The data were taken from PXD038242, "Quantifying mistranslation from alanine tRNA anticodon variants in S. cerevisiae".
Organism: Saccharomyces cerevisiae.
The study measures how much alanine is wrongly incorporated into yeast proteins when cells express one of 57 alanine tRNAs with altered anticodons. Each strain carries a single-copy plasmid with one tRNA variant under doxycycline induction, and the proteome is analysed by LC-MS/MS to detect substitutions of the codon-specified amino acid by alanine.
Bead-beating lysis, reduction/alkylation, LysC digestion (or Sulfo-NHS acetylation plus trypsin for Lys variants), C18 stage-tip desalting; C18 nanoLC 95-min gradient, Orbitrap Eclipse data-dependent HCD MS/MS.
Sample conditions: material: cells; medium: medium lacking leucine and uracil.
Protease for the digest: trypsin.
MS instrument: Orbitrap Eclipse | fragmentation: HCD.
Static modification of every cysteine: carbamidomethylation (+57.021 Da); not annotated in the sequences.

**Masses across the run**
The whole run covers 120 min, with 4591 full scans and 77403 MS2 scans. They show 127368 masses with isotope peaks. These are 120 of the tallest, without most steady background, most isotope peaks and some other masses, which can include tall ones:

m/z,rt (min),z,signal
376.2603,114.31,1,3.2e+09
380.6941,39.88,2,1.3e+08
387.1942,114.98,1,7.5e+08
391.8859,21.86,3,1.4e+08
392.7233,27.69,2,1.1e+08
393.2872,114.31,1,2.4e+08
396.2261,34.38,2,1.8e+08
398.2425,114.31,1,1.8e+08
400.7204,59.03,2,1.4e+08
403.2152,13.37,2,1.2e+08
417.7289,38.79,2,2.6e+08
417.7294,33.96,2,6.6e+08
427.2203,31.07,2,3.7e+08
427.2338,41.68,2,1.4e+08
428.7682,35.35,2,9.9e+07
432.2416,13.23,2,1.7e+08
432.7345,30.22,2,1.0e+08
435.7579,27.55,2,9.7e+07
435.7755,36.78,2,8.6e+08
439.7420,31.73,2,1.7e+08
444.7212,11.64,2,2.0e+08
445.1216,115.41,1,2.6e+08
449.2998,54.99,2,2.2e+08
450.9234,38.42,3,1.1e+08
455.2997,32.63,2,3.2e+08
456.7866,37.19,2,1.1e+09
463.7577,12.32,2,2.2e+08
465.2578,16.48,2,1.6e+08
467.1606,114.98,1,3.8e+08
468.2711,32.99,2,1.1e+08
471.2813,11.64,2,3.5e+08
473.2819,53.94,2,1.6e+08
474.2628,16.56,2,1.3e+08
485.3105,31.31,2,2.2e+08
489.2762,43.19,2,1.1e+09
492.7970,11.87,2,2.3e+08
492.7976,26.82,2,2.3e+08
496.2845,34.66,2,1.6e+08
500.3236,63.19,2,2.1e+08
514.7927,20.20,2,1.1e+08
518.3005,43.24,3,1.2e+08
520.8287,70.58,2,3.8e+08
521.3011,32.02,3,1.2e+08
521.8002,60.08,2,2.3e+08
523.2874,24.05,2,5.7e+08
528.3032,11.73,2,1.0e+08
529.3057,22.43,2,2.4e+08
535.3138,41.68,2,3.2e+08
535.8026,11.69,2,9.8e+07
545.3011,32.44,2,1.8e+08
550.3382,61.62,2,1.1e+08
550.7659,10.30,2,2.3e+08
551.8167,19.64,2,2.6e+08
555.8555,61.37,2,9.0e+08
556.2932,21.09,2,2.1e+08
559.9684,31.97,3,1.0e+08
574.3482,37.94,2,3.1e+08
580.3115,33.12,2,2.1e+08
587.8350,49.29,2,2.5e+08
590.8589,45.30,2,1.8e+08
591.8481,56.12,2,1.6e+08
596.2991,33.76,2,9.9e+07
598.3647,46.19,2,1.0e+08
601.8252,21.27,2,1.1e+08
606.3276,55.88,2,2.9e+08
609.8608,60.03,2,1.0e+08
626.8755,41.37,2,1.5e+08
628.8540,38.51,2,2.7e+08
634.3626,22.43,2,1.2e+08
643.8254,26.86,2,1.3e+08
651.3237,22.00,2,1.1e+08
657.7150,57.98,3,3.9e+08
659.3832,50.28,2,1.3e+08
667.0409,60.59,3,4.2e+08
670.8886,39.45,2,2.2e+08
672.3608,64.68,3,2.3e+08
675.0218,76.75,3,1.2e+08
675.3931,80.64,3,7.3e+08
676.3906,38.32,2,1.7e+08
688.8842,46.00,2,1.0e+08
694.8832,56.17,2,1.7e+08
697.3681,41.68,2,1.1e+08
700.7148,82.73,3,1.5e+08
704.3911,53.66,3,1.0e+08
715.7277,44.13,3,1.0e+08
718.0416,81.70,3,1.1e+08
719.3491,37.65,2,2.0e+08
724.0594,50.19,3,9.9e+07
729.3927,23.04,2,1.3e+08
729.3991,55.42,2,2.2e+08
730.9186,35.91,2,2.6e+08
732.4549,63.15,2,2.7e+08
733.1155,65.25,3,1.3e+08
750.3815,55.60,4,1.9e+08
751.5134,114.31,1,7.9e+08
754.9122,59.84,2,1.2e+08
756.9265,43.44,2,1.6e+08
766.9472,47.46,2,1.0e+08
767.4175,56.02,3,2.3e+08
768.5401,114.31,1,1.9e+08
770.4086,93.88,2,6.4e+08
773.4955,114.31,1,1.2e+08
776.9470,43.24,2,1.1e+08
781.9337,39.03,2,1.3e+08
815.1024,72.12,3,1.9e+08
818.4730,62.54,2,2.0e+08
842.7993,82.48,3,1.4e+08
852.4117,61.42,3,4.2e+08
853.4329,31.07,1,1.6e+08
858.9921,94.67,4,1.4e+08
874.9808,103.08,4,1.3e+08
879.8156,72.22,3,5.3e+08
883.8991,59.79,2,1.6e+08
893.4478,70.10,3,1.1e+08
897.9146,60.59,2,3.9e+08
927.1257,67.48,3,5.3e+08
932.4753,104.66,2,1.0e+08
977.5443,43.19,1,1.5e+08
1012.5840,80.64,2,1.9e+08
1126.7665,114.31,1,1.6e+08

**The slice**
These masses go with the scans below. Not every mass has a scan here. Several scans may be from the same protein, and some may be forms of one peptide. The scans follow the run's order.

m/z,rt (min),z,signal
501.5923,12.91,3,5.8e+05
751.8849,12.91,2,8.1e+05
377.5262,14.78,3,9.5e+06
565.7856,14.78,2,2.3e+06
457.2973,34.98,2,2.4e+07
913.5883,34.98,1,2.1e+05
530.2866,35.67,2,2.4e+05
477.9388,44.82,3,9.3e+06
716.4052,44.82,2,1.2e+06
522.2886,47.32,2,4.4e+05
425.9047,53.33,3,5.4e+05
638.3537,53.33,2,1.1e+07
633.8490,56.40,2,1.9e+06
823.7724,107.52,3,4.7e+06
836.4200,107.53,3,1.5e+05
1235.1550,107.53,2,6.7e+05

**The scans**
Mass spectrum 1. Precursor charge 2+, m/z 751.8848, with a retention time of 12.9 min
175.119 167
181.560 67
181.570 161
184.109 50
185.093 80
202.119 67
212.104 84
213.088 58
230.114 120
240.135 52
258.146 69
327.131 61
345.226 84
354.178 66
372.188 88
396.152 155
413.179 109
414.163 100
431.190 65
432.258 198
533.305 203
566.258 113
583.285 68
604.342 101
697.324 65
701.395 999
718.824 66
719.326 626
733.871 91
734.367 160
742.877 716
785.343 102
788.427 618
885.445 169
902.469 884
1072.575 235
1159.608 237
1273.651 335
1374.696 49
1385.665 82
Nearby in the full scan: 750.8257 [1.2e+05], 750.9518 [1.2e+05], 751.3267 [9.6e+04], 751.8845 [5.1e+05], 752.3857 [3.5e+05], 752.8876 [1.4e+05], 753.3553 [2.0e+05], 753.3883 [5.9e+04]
Explained peaks: y(1) +R = 175.119 | y(2) +K[Acetyl] = 345.226 | y(3) +S = 432.258 | y(4) +T = 533.305 | y(5) +A = 604.342 | y(6) +P = 701.395 | y(7) +S = 788.427 | y(8) +N = 902.469 | y(9) +K[Acetyl] = 1072.575 | y(10) +S = 1159.608 | y(11) +N = 1273.651 | y(12) +T = 1374.696 | b(2) +QT = 230.114 | b(4) +NS = 431.190 | y(8)-NH3 = 885.445 | b(2)-H2O = 212.104 | b(2)-NH3 = 213.088 | b(3)-NH3 = 327.131 | b(4)-H2O = 413.179 | b(4)-NH3 = 414.163 | b(5)-H2O = 583.285 | b(6)-H2O = 697.324 | b(7)-NH3 = 785.343 | a(2) = 202.119 | prec-H2O(2+) = 742.877 | int(SP) = 185.093 | int(SK[Acetyl]-H2O) = 240.135 | int(SK[Acetyl]) = 258.146 | int(NSK[Acetyl]-H2O) = 354.178 | int(NSK[Acetyl]) = 372.188
Candidate sequences:
1. QTNSK[Acetyl]NSPATSK[Acetyl]R: 90%

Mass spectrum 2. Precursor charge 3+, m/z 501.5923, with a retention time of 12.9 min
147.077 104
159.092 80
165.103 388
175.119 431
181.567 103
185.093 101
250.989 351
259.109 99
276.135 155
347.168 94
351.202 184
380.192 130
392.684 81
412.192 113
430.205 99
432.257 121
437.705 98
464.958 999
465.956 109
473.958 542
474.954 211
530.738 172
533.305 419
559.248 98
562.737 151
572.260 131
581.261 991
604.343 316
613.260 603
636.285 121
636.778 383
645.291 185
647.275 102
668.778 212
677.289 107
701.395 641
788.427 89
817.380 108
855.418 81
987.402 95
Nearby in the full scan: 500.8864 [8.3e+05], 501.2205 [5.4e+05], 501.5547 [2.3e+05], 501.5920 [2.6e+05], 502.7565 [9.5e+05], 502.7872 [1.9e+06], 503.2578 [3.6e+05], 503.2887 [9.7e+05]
The same neutral mass as scan 1, in a different charge state and at about the same time. The peaks in common include that scan's y(1), y(3), y(4), y(5), y(6) and y(7).
Explained peaks: y(1) +R = 175.119 | y(3) +SK[Acetyl] = 432.257 | y(4) +T = 533.305 | y(5) +A = 604.343 | y(6) +P = 701.395 | y(6)(2+) = 351.202 | y(7) +S = 788.427 | b(7)-H2O(2+) = 392.684
Candidate sequences:
1. QTNSK[Acetyl]NSPATSK[Acetyl]R: 85%

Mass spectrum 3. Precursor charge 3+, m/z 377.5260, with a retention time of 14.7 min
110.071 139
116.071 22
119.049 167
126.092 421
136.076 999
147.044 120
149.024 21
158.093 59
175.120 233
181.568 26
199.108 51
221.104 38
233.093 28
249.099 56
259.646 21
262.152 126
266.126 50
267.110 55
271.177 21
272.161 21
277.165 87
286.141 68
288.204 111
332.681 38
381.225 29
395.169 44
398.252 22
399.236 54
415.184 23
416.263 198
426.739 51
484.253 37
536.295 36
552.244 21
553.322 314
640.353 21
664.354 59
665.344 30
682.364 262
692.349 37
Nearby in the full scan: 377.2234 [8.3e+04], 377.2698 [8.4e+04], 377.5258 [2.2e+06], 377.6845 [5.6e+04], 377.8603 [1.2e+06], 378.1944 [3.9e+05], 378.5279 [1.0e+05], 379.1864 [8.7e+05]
Explained peaks: y(1) +R = 175.120 | y(2) +I = 288.204 | y(3) +Q = 416.263 | y(4) +H = 553.322 | y(4)(2+) = 277.165 | y(5) +E = 682.364 | y(6)(2+) +K[Acetyl] = 426.739 | y(7)(2+) +D = 484.253 | y(1)-NH3 = 158.093 | y(2)-NH3 = 271.177 | y(3)-H2O = 398.252 | y(3)-NH3 = 399.236 | y(4)-NH3 = 536.295 | y(5)-H2O = 664.354 | y(5)-NH3 = 665.344 | y(5)-H2O(2+) = 332.681 | int(EH-H2O) = 249.099 | int(HQ) = 266.126 | int(EH) = 267.110 | int(DK[Acetyl]) = 286.141 | int(EHQ) = 395.169 | int(DK[Acetyl]E) = 415.184 | int(DK[Acetyl]EH) = 552.244 | Imm-H = 110.071 | Imm-K(ac)-NH3 = 126.092 | Imm-Y = 136.076
Candidate sequences:
1. YDK[Acetyl]EHQIR: 99%

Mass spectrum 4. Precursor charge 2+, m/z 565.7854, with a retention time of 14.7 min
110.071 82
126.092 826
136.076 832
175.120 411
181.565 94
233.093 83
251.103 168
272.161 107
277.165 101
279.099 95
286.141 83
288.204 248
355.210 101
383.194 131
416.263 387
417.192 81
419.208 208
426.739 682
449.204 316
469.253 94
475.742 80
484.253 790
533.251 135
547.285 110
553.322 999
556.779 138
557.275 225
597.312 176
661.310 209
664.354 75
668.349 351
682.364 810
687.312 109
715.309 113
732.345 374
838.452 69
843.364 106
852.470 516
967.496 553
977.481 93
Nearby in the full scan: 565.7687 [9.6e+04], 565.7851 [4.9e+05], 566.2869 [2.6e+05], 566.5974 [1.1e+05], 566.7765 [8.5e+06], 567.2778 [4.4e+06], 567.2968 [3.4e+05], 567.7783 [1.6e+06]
Same neutral mass as scan 3, at another charge and at about the same time. The peaks in common include that scan's y(1), y(2), y(3), y(4), y(4)(2+), y(5), y(6)(2+) and y(7)(2+).
Explained peaks: y(1) +R = 175.120 | y(2) +I = 288.204 | y(3) +Q = 416.263 | y(4) +H = 553.322 | y(4)(2+) = 277.165 | y(5) +E = 682.364 | y(6) +K[Acetyl] = 852.470 | y(6)(2+) = 426.739 | y(7) +D = 967.496 | y(7)(2+) = 484.253 | b(2) +YD = 279.099 | b(3) +K[Acetyl] = 449.204 | b(5) +EH = 715.309 | b(6) +Q = 843.364 | y(5)-H2O = 664.354 | y(7)-NH3(2+) = 475.742 | a(2) = 251.103 | a(5) = 687.312 | prec-H2O(2+) = 556.779 | prec-NH3(2+) = 557.275 | int(DK[Acetyl]) = 286.141 | Imm-H = 110.071 | Imm-K(ac)-NH3 = 126.092 | Imm-Y = 136.076
Candidate sequences:
1. YDK[Acetyl]EHQIR: 99%

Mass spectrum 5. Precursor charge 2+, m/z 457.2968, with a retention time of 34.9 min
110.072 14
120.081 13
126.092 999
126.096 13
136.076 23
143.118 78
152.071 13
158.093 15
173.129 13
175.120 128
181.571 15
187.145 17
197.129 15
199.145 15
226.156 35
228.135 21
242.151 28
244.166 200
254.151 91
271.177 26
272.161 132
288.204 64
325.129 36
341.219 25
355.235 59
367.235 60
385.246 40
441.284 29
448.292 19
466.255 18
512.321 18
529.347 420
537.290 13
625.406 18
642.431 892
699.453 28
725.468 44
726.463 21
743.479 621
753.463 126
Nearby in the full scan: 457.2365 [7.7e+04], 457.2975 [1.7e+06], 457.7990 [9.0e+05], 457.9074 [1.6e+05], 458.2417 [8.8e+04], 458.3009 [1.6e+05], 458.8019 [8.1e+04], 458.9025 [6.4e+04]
Explained peaks: y(1) +R = 175.120 | y(2) +L = 288.204 | y(4) +AK[Acetyl] = 529.347 | y(5) +L = 642.431 | y(6) +T = 743.479 | b(2) +K[Acetyl]T = 272.161 | b(3) +L = 385.246 | y(1)-NH3 = 158.093 | y(2)-NH3 = 271.177 | y(3)-NH3 = 441.284 | y(4)-NH3 = 512.321 | y(5)-NH3 = 625.406 | y(6)-H2O = 725.468 | b(2)-H2O = 254.151 | b(3)-H2O = 367.235 | a(1) = 143.118 | a(2) = 244.166 | prec-H2O(2+) = 448.292 | int(AK[Acetyl]) = 242.151 | int(LAK[Acetyl]) = 355.235 | Imm-K(ac)-NH3 = 126.092
Candidate sequences:
1. K[Acetyl]TLAK[Acetyl]LR: 90%

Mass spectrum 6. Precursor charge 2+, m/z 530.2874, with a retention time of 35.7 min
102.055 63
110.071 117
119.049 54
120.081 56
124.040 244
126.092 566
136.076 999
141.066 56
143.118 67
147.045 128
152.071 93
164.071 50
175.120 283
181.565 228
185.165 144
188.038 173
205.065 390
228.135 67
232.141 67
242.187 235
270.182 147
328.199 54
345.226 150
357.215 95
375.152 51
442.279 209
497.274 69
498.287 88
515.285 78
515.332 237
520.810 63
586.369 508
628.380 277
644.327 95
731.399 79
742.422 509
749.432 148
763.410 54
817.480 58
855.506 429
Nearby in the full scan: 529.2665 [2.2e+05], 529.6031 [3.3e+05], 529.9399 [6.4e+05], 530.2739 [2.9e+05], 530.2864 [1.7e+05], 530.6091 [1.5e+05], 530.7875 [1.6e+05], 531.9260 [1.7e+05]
Explained peaks: y(1) +R = 175.120 | y(2) +G = 232.141 | y(3) +I = 345.226 | y(4) +P = 442.279 | y(6) +VS = 628.380 | y(7) +N = 742.422 | y(8) +I = 855.506 | b(2) +GM[Oxidation] = 205.065 | y(3)-NH3 = 328.199 | b(2)-CH4SO = 141.066 | prec-CH4SO(2+) = 498.287
Candidate sequences:
1. GM[Oxidation]INVSPIGR: 99%

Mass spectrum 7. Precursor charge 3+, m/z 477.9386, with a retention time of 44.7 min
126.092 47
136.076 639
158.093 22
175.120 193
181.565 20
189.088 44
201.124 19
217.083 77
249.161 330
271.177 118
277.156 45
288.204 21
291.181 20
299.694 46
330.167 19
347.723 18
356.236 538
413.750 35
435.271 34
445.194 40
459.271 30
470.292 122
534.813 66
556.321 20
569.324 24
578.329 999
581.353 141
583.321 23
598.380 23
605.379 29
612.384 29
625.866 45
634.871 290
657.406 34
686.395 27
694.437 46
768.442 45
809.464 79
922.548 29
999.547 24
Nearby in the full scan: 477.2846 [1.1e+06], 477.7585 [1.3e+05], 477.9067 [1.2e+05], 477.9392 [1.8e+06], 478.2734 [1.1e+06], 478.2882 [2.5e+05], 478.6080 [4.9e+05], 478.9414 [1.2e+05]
Explained peaks: y(1) +R = 175.120 | y(4) +PK[Acetyl]R = 598.380 | y(4)(2+) = 299.694 | y(5)(2+) +L = 356.236 | y(6)(2+) +D = 413.750 | y(7)(2+) +I = 470.292 | y(8)(2+) +E = 534.813 | y(9)(2+) +S = 578.329 | y(10)(2+) +L = 634.871 | b(2) +YL = 277.156 | y(1)-NH3 = 158.093 | y(4)-NH3 = 581.353 | y(4)-NH3(2+) = 291.181 | y(5)-NH3 = 694.437 | y(5)-NH3(2+) = 347.723 | y(6)-NH3 = 809.464 | y(7)-NH3 = 922.548 | y(9)-H2O(2+) = 569.324 | y(10)-H2O(2+) = 625.866 | a(2) = 249.161 | int(SE-CO) = 189.088 | int(LS) = 201.124 | int(SE) = 217.083 | int(LSE) = 330.167 | int(SEID) = 445.194 | Imm-K(ac)-NH3 = 126.092 | Imm-Y = 136.076
Candidate sequences:
1. YLSEIDLPK[Acetyl]RR: 99%

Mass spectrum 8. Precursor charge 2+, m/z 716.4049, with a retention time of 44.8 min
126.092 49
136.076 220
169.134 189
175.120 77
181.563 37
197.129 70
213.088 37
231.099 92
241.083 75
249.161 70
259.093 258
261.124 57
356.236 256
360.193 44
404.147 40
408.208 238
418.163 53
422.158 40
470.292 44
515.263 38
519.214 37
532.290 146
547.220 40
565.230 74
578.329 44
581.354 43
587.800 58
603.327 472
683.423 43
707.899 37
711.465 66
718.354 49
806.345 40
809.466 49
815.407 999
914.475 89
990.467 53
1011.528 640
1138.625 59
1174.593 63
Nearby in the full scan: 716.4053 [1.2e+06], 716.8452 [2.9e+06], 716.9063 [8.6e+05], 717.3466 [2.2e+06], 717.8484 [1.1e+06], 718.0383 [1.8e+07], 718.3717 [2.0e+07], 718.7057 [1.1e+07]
The same neutral mass as scan 7, at another charge and at about the same time. Recurring here: that scan's y(1), y(5)(2+), y(7)(2+) and y(9)(2+).
Explained peaks: y(1) +R = 175.120 | y(5) = 711.465 | y(5)(2+) = 356.236 | y(7)(2+) +ID = 470.292 | y(9)(2+) +SE = 578.329 | y(4)-NH3 = 581.354 | y(6)-NH3 = 809.466 | y(9)-NH3 = 1138.625 | a(2) = 249.161 | Imm-K(ac)-NH3 = 126.092 | Imm-Y = 136.076
Candidate sequences:
1. YLSEIDLPK[Acetyl]RR: 90%

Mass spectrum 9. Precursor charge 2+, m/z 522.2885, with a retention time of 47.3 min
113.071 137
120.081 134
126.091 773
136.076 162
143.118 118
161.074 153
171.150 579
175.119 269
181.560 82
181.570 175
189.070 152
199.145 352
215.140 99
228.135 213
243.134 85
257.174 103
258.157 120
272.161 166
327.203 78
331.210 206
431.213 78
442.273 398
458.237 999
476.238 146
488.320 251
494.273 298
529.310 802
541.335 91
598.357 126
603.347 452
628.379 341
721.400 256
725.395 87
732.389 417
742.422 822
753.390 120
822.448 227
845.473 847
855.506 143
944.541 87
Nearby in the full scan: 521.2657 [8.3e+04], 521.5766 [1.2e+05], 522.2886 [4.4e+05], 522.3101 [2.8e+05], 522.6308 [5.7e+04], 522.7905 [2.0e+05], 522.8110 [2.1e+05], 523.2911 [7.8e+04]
Against scan 6, this peptide measures about 16.00 Da lighter. The peaks in common include that scan's y(1), y(4), y(6), y(7) and y(8). Moved by the same mass: that scan's b(2) to 189.070.
Explained peaks: y(1) +R = 175.119 | y(4) +PIG = 442.273 | y(5) +S = 529.310 | y(6) +V = 628.379 | y(7) +N = 742.422 | y(8) +I = 855.506 | b(2) +GM = 189.070 | y(7)-NH3 = 725.395 | a(2) = 161.074 | int(INV) = 327.203
Candidate sequences:
1. GMINVSPIGR: 99%

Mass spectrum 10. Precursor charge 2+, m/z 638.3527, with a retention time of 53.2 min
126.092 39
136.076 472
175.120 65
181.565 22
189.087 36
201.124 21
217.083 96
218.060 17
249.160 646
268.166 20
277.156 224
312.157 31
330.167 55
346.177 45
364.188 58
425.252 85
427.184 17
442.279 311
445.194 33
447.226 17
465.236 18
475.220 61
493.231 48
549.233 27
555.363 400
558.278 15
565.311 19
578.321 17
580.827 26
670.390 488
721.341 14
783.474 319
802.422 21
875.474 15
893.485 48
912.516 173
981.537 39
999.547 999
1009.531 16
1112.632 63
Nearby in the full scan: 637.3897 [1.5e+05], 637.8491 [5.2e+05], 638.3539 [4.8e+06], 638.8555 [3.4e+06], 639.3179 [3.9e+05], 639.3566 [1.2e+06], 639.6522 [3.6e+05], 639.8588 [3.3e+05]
Relative to scan 7, the neutral mass is about 156.10 Da lighter. Shared peaks include that scan's b(2) and y(1). Moved by the same mass: scan 7's y(4) to 442.279 (y(3) here).
Explained peaks: y(1) +R = 175.120 | y(3) +PK[Acetyl] = 442.279 | y(4) +L = 555.363 | y(5) +D = 670.390 | y(6) +I = 783.474 | y(7) +E = 912.516 | y(8) +S = 999.547 | y(9) +L = 1112.632 | b(2) +YL = 277.156 | b(3) +S = 364.188 | b(4) +E = 493.231 | b(6) +ID = 721.341 | y(3)-NH3 = 425.252 | y(8)-H2O = 981.537 | b(3)-H2O = 346.177 | b(4)-H2O = 475.220 | a(2) = 249.160 | a(4) = 465.236 | int(SE-CO) = 189.087 | int(LS) = 201.124 | int(SE) = 217.083 | int(PK[Acetyl]) = 268.166 | int(LSE-H2O) = 312.157 | int(LSE) = 330.167 | int(SEID) = 445.194 | Imm-K(ac)-NH3 = 126.092 | Imm-Y = 136.076
Candidate sequences:
1. YLSEIDLPK[Acetyl]R: 99%

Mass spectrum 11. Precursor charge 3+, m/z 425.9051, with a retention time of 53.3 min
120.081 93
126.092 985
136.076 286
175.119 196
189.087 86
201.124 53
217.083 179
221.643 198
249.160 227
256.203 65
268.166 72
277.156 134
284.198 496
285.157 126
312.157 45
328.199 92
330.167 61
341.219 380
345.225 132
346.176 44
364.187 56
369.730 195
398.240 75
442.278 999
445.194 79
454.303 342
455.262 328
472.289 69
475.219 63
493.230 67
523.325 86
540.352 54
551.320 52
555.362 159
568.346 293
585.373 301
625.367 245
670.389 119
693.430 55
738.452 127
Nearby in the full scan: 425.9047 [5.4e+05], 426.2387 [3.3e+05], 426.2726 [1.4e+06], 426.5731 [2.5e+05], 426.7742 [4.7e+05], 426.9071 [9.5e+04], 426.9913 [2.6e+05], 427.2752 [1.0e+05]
Same neutral mass as scan 10, in a different charge state and at about the same time. Recurring here: that scan's b(2), b(3), b(4), y(1), y(3), y(4) and y(5).
Explained peaks: y(1) +R = 175.119 | y(2) +K[Acetyl] = 345.225 | y(3) +P = 442.278 | y(3)(2+) = 221.643 | y(4) +L = 555.362 | y(5) +D = 670.389 | b(2) +YL = 277.156 | b(3) +S = 364.187 | b(4) +E = 493.230 | y(2)-NH3 = 328.199 | b(3)-H2O = 346.176 | b(4)-H2O = 475.219 | a(2) = 249.160 | int(LSE-H2O) = 312.157 | int(LSE) = 330.167 | int(SEID) = 445.194 | Imm-K(ac)-NH3 = 126.092 | Imm-Y = 136.076
Candidate sequences:
1. YLSEIDLPK[Acetyl]R: 99%

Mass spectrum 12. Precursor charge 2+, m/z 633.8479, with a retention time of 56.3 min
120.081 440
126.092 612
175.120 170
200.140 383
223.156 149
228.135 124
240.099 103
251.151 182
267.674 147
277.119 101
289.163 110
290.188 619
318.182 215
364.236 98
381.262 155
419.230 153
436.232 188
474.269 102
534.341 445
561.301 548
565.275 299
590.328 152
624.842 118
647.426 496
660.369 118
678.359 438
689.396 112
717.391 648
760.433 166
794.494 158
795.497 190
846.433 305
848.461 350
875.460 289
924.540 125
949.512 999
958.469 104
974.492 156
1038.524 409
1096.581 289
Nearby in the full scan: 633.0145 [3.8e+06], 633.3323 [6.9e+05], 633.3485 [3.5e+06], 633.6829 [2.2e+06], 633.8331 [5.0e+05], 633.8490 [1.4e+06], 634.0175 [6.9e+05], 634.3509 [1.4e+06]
Explained peaks: y(1) +R = 175.120 | y(3) +GG = 289.163 | y(4) +F = 436.232 | y(5) +E = 565.275 | y(6) +L = 678.359 | y(7) +K[Acetyl] = 848.461 | y(8) +T = 949.512 | y(9) +F = 1096.581 | b(2) +K[Acetyl]F = 318.182 | b(3) +T = 419.230 | a(2) = 290.188 | prec-H2O(2+) = 624.842 | int(EF) = 277.119 | Imm-F = 120.081 | Imm-K(ac)-NH3 = 126.092
Candidate sequences:
1. K[Acetyl]FTK[Acetyl]LEFGGR: 90%

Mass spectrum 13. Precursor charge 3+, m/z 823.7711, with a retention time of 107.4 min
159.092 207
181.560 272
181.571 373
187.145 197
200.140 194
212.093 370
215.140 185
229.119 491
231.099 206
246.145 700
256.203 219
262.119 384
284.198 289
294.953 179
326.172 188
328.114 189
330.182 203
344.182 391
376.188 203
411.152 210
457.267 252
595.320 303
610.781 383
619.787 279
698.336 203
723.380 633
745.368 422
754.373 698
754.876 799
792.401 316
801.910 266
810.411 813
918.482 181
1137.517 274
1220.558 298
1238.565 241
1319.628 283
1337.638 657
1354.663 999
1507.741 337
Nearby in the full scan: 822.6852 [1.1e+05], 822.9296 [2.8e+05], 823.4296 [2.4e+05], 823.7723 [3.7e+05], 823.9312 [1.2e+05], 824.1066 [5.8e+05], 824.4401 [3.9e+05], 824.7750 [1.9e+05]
Explained peaks: y(2) +NL = 246.145 | b(2) +TI = 215.140 | b(6) = 595.320 | b(7) +Q = 723.380 | b(8) +S = 810.411 | b(11) +PDD = 1137.517 | b(12) +T = 1238.565 | b(12)(2+) = 619.787 | b(13) +V = 1337.638 | b(14) +K[Acetyl] = 1507.741 | b(14)(2+) = 754.373 | y(2)-NH3 = 229.119 | y(3)-NH3 = 376.188 | b(8)-H2O = 792.401 | b(12)-H2O = 1220.558 | b(12)-H2O(2+) = 610.781 | b(13)-H2O = 1319.628 | b(14)-H2O(2+) = 745.368 | b(15)-H2O(2+) = 801.910 | a(2) = 187.145 | int(TE) = 231.099 | int(K[Acetyl]I-CO) = 256.203 | int(FN) = 262.119 | int(K[Acetyl]I) = 284.198 | int(LTE-H2O) = 326.172 | int(PDD) = 328.114 | int(LTE) = 344.182 | int(ILTE) = 457.267 | int(PDDTVK[Acetyl]) = 698.336 | b(14)(2+)+i = 754.876
Candidate sequences:
1. TIGHSVQSPDDTVK[Acetyl]ILTELFNL: 90%

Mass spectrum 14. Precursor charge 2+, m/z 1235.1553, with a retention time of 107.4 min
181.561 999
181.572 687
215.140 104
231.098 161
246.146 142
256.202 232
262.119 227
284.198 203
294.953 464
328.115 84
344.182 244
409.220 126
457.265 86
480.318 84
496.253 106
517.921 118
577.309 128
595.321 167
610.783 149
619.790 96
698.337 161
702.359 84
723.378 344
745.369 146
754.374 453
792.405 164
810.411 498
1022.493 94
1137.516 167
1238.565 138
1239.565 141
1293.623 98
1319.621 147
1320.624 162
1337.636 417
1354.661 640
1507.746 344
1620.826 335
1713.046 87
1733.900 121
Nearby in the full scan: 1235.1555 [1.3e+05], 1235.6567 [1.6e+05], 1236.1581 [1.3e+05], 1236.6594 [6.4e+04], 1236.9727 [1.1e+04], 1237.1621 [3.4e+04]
The same neutral mass as scan 13, in a different charge state and at about the same time. Recurring here: scan 13's b(8), b(11), b(12), b(12)(2+), b(13), b(14), b(14)(2+) and y(2).
Explained peaks: y(2) +NL = 246.146 | b(2) +TI = 215.140 | b(4) +GH = 409.220 | b(5) +S = 496.253 | b(6) +V = 595.321 | b(7) +Q = 723.378 | b(8) +S = 810.411 | b(10) +PD = 1022.493 | b(11) +D = 1137.516 | b(12) +T = 1238.565 | b(12)(2+) = 619.790 | b(13) +V = 1337.636 | b(14) +K[Acetyl] = 1507.746 | b(14)(2+) = 754.374 | b(15) +I = 1620.826 | b(16) +L = 1733.900 | b(6)-H2O = 577.309 | b(8)-H2O = 792.405 | b(12)-H2O(2+) = 610.783 | b(13)-H2O = 1319.621 | b(14)-H2O(2+) = 745.369 | int(TE) = 231.098 | int(K[Acetyl]I-CO) = 256.202 | int(FN) = 262.119 | int(K[Acetyl]I) = 284.198 | int(PDD) = 328.115 | int(LTE) = 344.182 | int(ILTE) = 457.265 | int(PDDTVK[Acetyl]) = 698.337 | b(12)+i = 1239.565 | b(13)-H2O+i = 1320.624
Candidate sequences:
1. TIGHSVQSPDDTVK[Acetyl]ILTELFNL: 99%

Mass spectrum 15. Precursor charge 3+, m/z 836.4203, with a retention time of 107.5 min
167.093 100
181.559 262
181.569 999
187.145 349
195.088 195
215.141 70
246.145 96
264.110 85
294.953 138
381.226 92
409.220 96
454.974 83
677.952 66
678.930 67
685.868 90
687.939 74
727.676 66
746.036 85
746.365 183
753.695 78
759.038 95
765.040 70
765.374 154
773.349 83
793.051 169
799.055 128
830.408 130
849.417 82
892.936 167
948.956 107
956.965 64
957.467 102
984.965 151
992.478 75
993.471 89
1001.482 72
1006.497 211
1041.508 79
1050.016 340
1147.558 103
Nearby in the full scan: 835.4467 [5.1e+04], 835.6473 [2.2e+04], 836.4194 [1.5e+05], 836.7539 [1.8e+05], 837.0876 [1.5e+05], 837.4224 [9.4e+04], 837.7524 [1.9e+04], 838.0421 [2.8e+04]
Relative to scan 14, this peptide measures about 37.94 Da heavier. The peaks in common include scan 14's b(2), b(4) and y(2). Moved by the same mass, divided by the ion's charge: that scan's b(14)(2+) to 773.349.
Explained peaks: y(2) +NL = 246.145 | y(15)(2+) = 892.936 | y(16)(2+) +Q = 956.965 | y(17)(2+) +V = 1006.497 | y(18)(2+) +S = 1050.016 | y(19)(3+) +H = 746.036 | y(20)(3+) +G = 765.040 | b(2) +TI = 215.141 | b(4) +GH = 409.220 | b(14)(2+) = 773.349 | b(18)(2+) = 1001.482 | y(18)-NH3(2+) = 1041.508 | b(18)-H2O(2+) = 992.478 | a(2) = 187.145 | a(4) = 381.226 | prec-H2O(3+) = 830.408 | y(19)(3+)+i = 746.365 | y(20)(3+)+i = 765.374 | y(16)(2+)+i = 957.467
Candidate sequences:
1. TIGHSVQS[Phospho]PDDTVKILTELFNL: 50%
2. TIGHSVQSPDDT[Phospho]VKILTELFNL: 25%

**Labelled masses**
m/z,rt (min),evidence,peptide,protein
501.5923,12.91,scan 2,QTNSK[Acetyl]NSPATSK[Acetyl]R,KEL3
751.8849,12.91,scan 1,QTNSK[Acetyl]NSPATSK[Acetyl]R,KEL3
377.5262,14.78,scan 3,YDK[Acetyl]EHQIR,SEC53
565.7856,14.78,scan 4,YDK[Acetyl]EHQIR,SEC53
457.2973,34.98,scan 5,K[Acetyl]TLAK[Acetyl]LR,SEC53
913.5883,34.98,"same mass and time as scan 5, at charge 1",K[Acetyl]TLAK[Acetyl]LR,SEC53
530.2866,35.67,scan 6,GM[Oxidation]INVSPIGR,SEC53
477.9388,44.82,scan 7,YLSEIDLPK[Acetyl]RR,SEC53
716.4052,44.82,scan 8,YLSEIDLPK[Acetyl]RR,SEC53
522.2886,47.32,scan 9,GMINVSPIGR,SEC53
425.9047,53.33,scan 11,YLSEIDLPK[Acetyl]R,SEC53
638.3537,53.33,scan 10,YLSEIDLPK[Acetyl]R,SEC53
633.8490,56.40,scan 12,K[Acetyl]FTK[Acetyl]LEFGGR,KEL3
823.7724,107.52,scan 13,TIGHSVQSPDDTVK[Acetyl]ILTELFNL,SEC53
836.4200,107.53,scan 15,TIGHSVQS[Phospho]PDDTVKILTELFNL (uncertain),"SEC53, if the peptide is right"
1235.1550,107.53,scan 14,TIGHSVQSPDDTVK[Acetyl]ILTELFNL,SEC53

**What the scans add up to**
- Scans 1, 2 and 12: 2 peptides of Kelch repeat-containing protein 3 (KEL3, Q08979). These scans cover residues 181-190 and 373-385 of its 651 residues.
- Scans 3, 4, 5, 6, 7, 8, 9, 10, 11, 13 and 14: 6 peptides of Phosphomannomutase (SEC53, P07283). These scans cover residues 37-43, 113-123, 132-141, 154-161 and 233-254 of its 254 residues. Scan 15 may belong here too.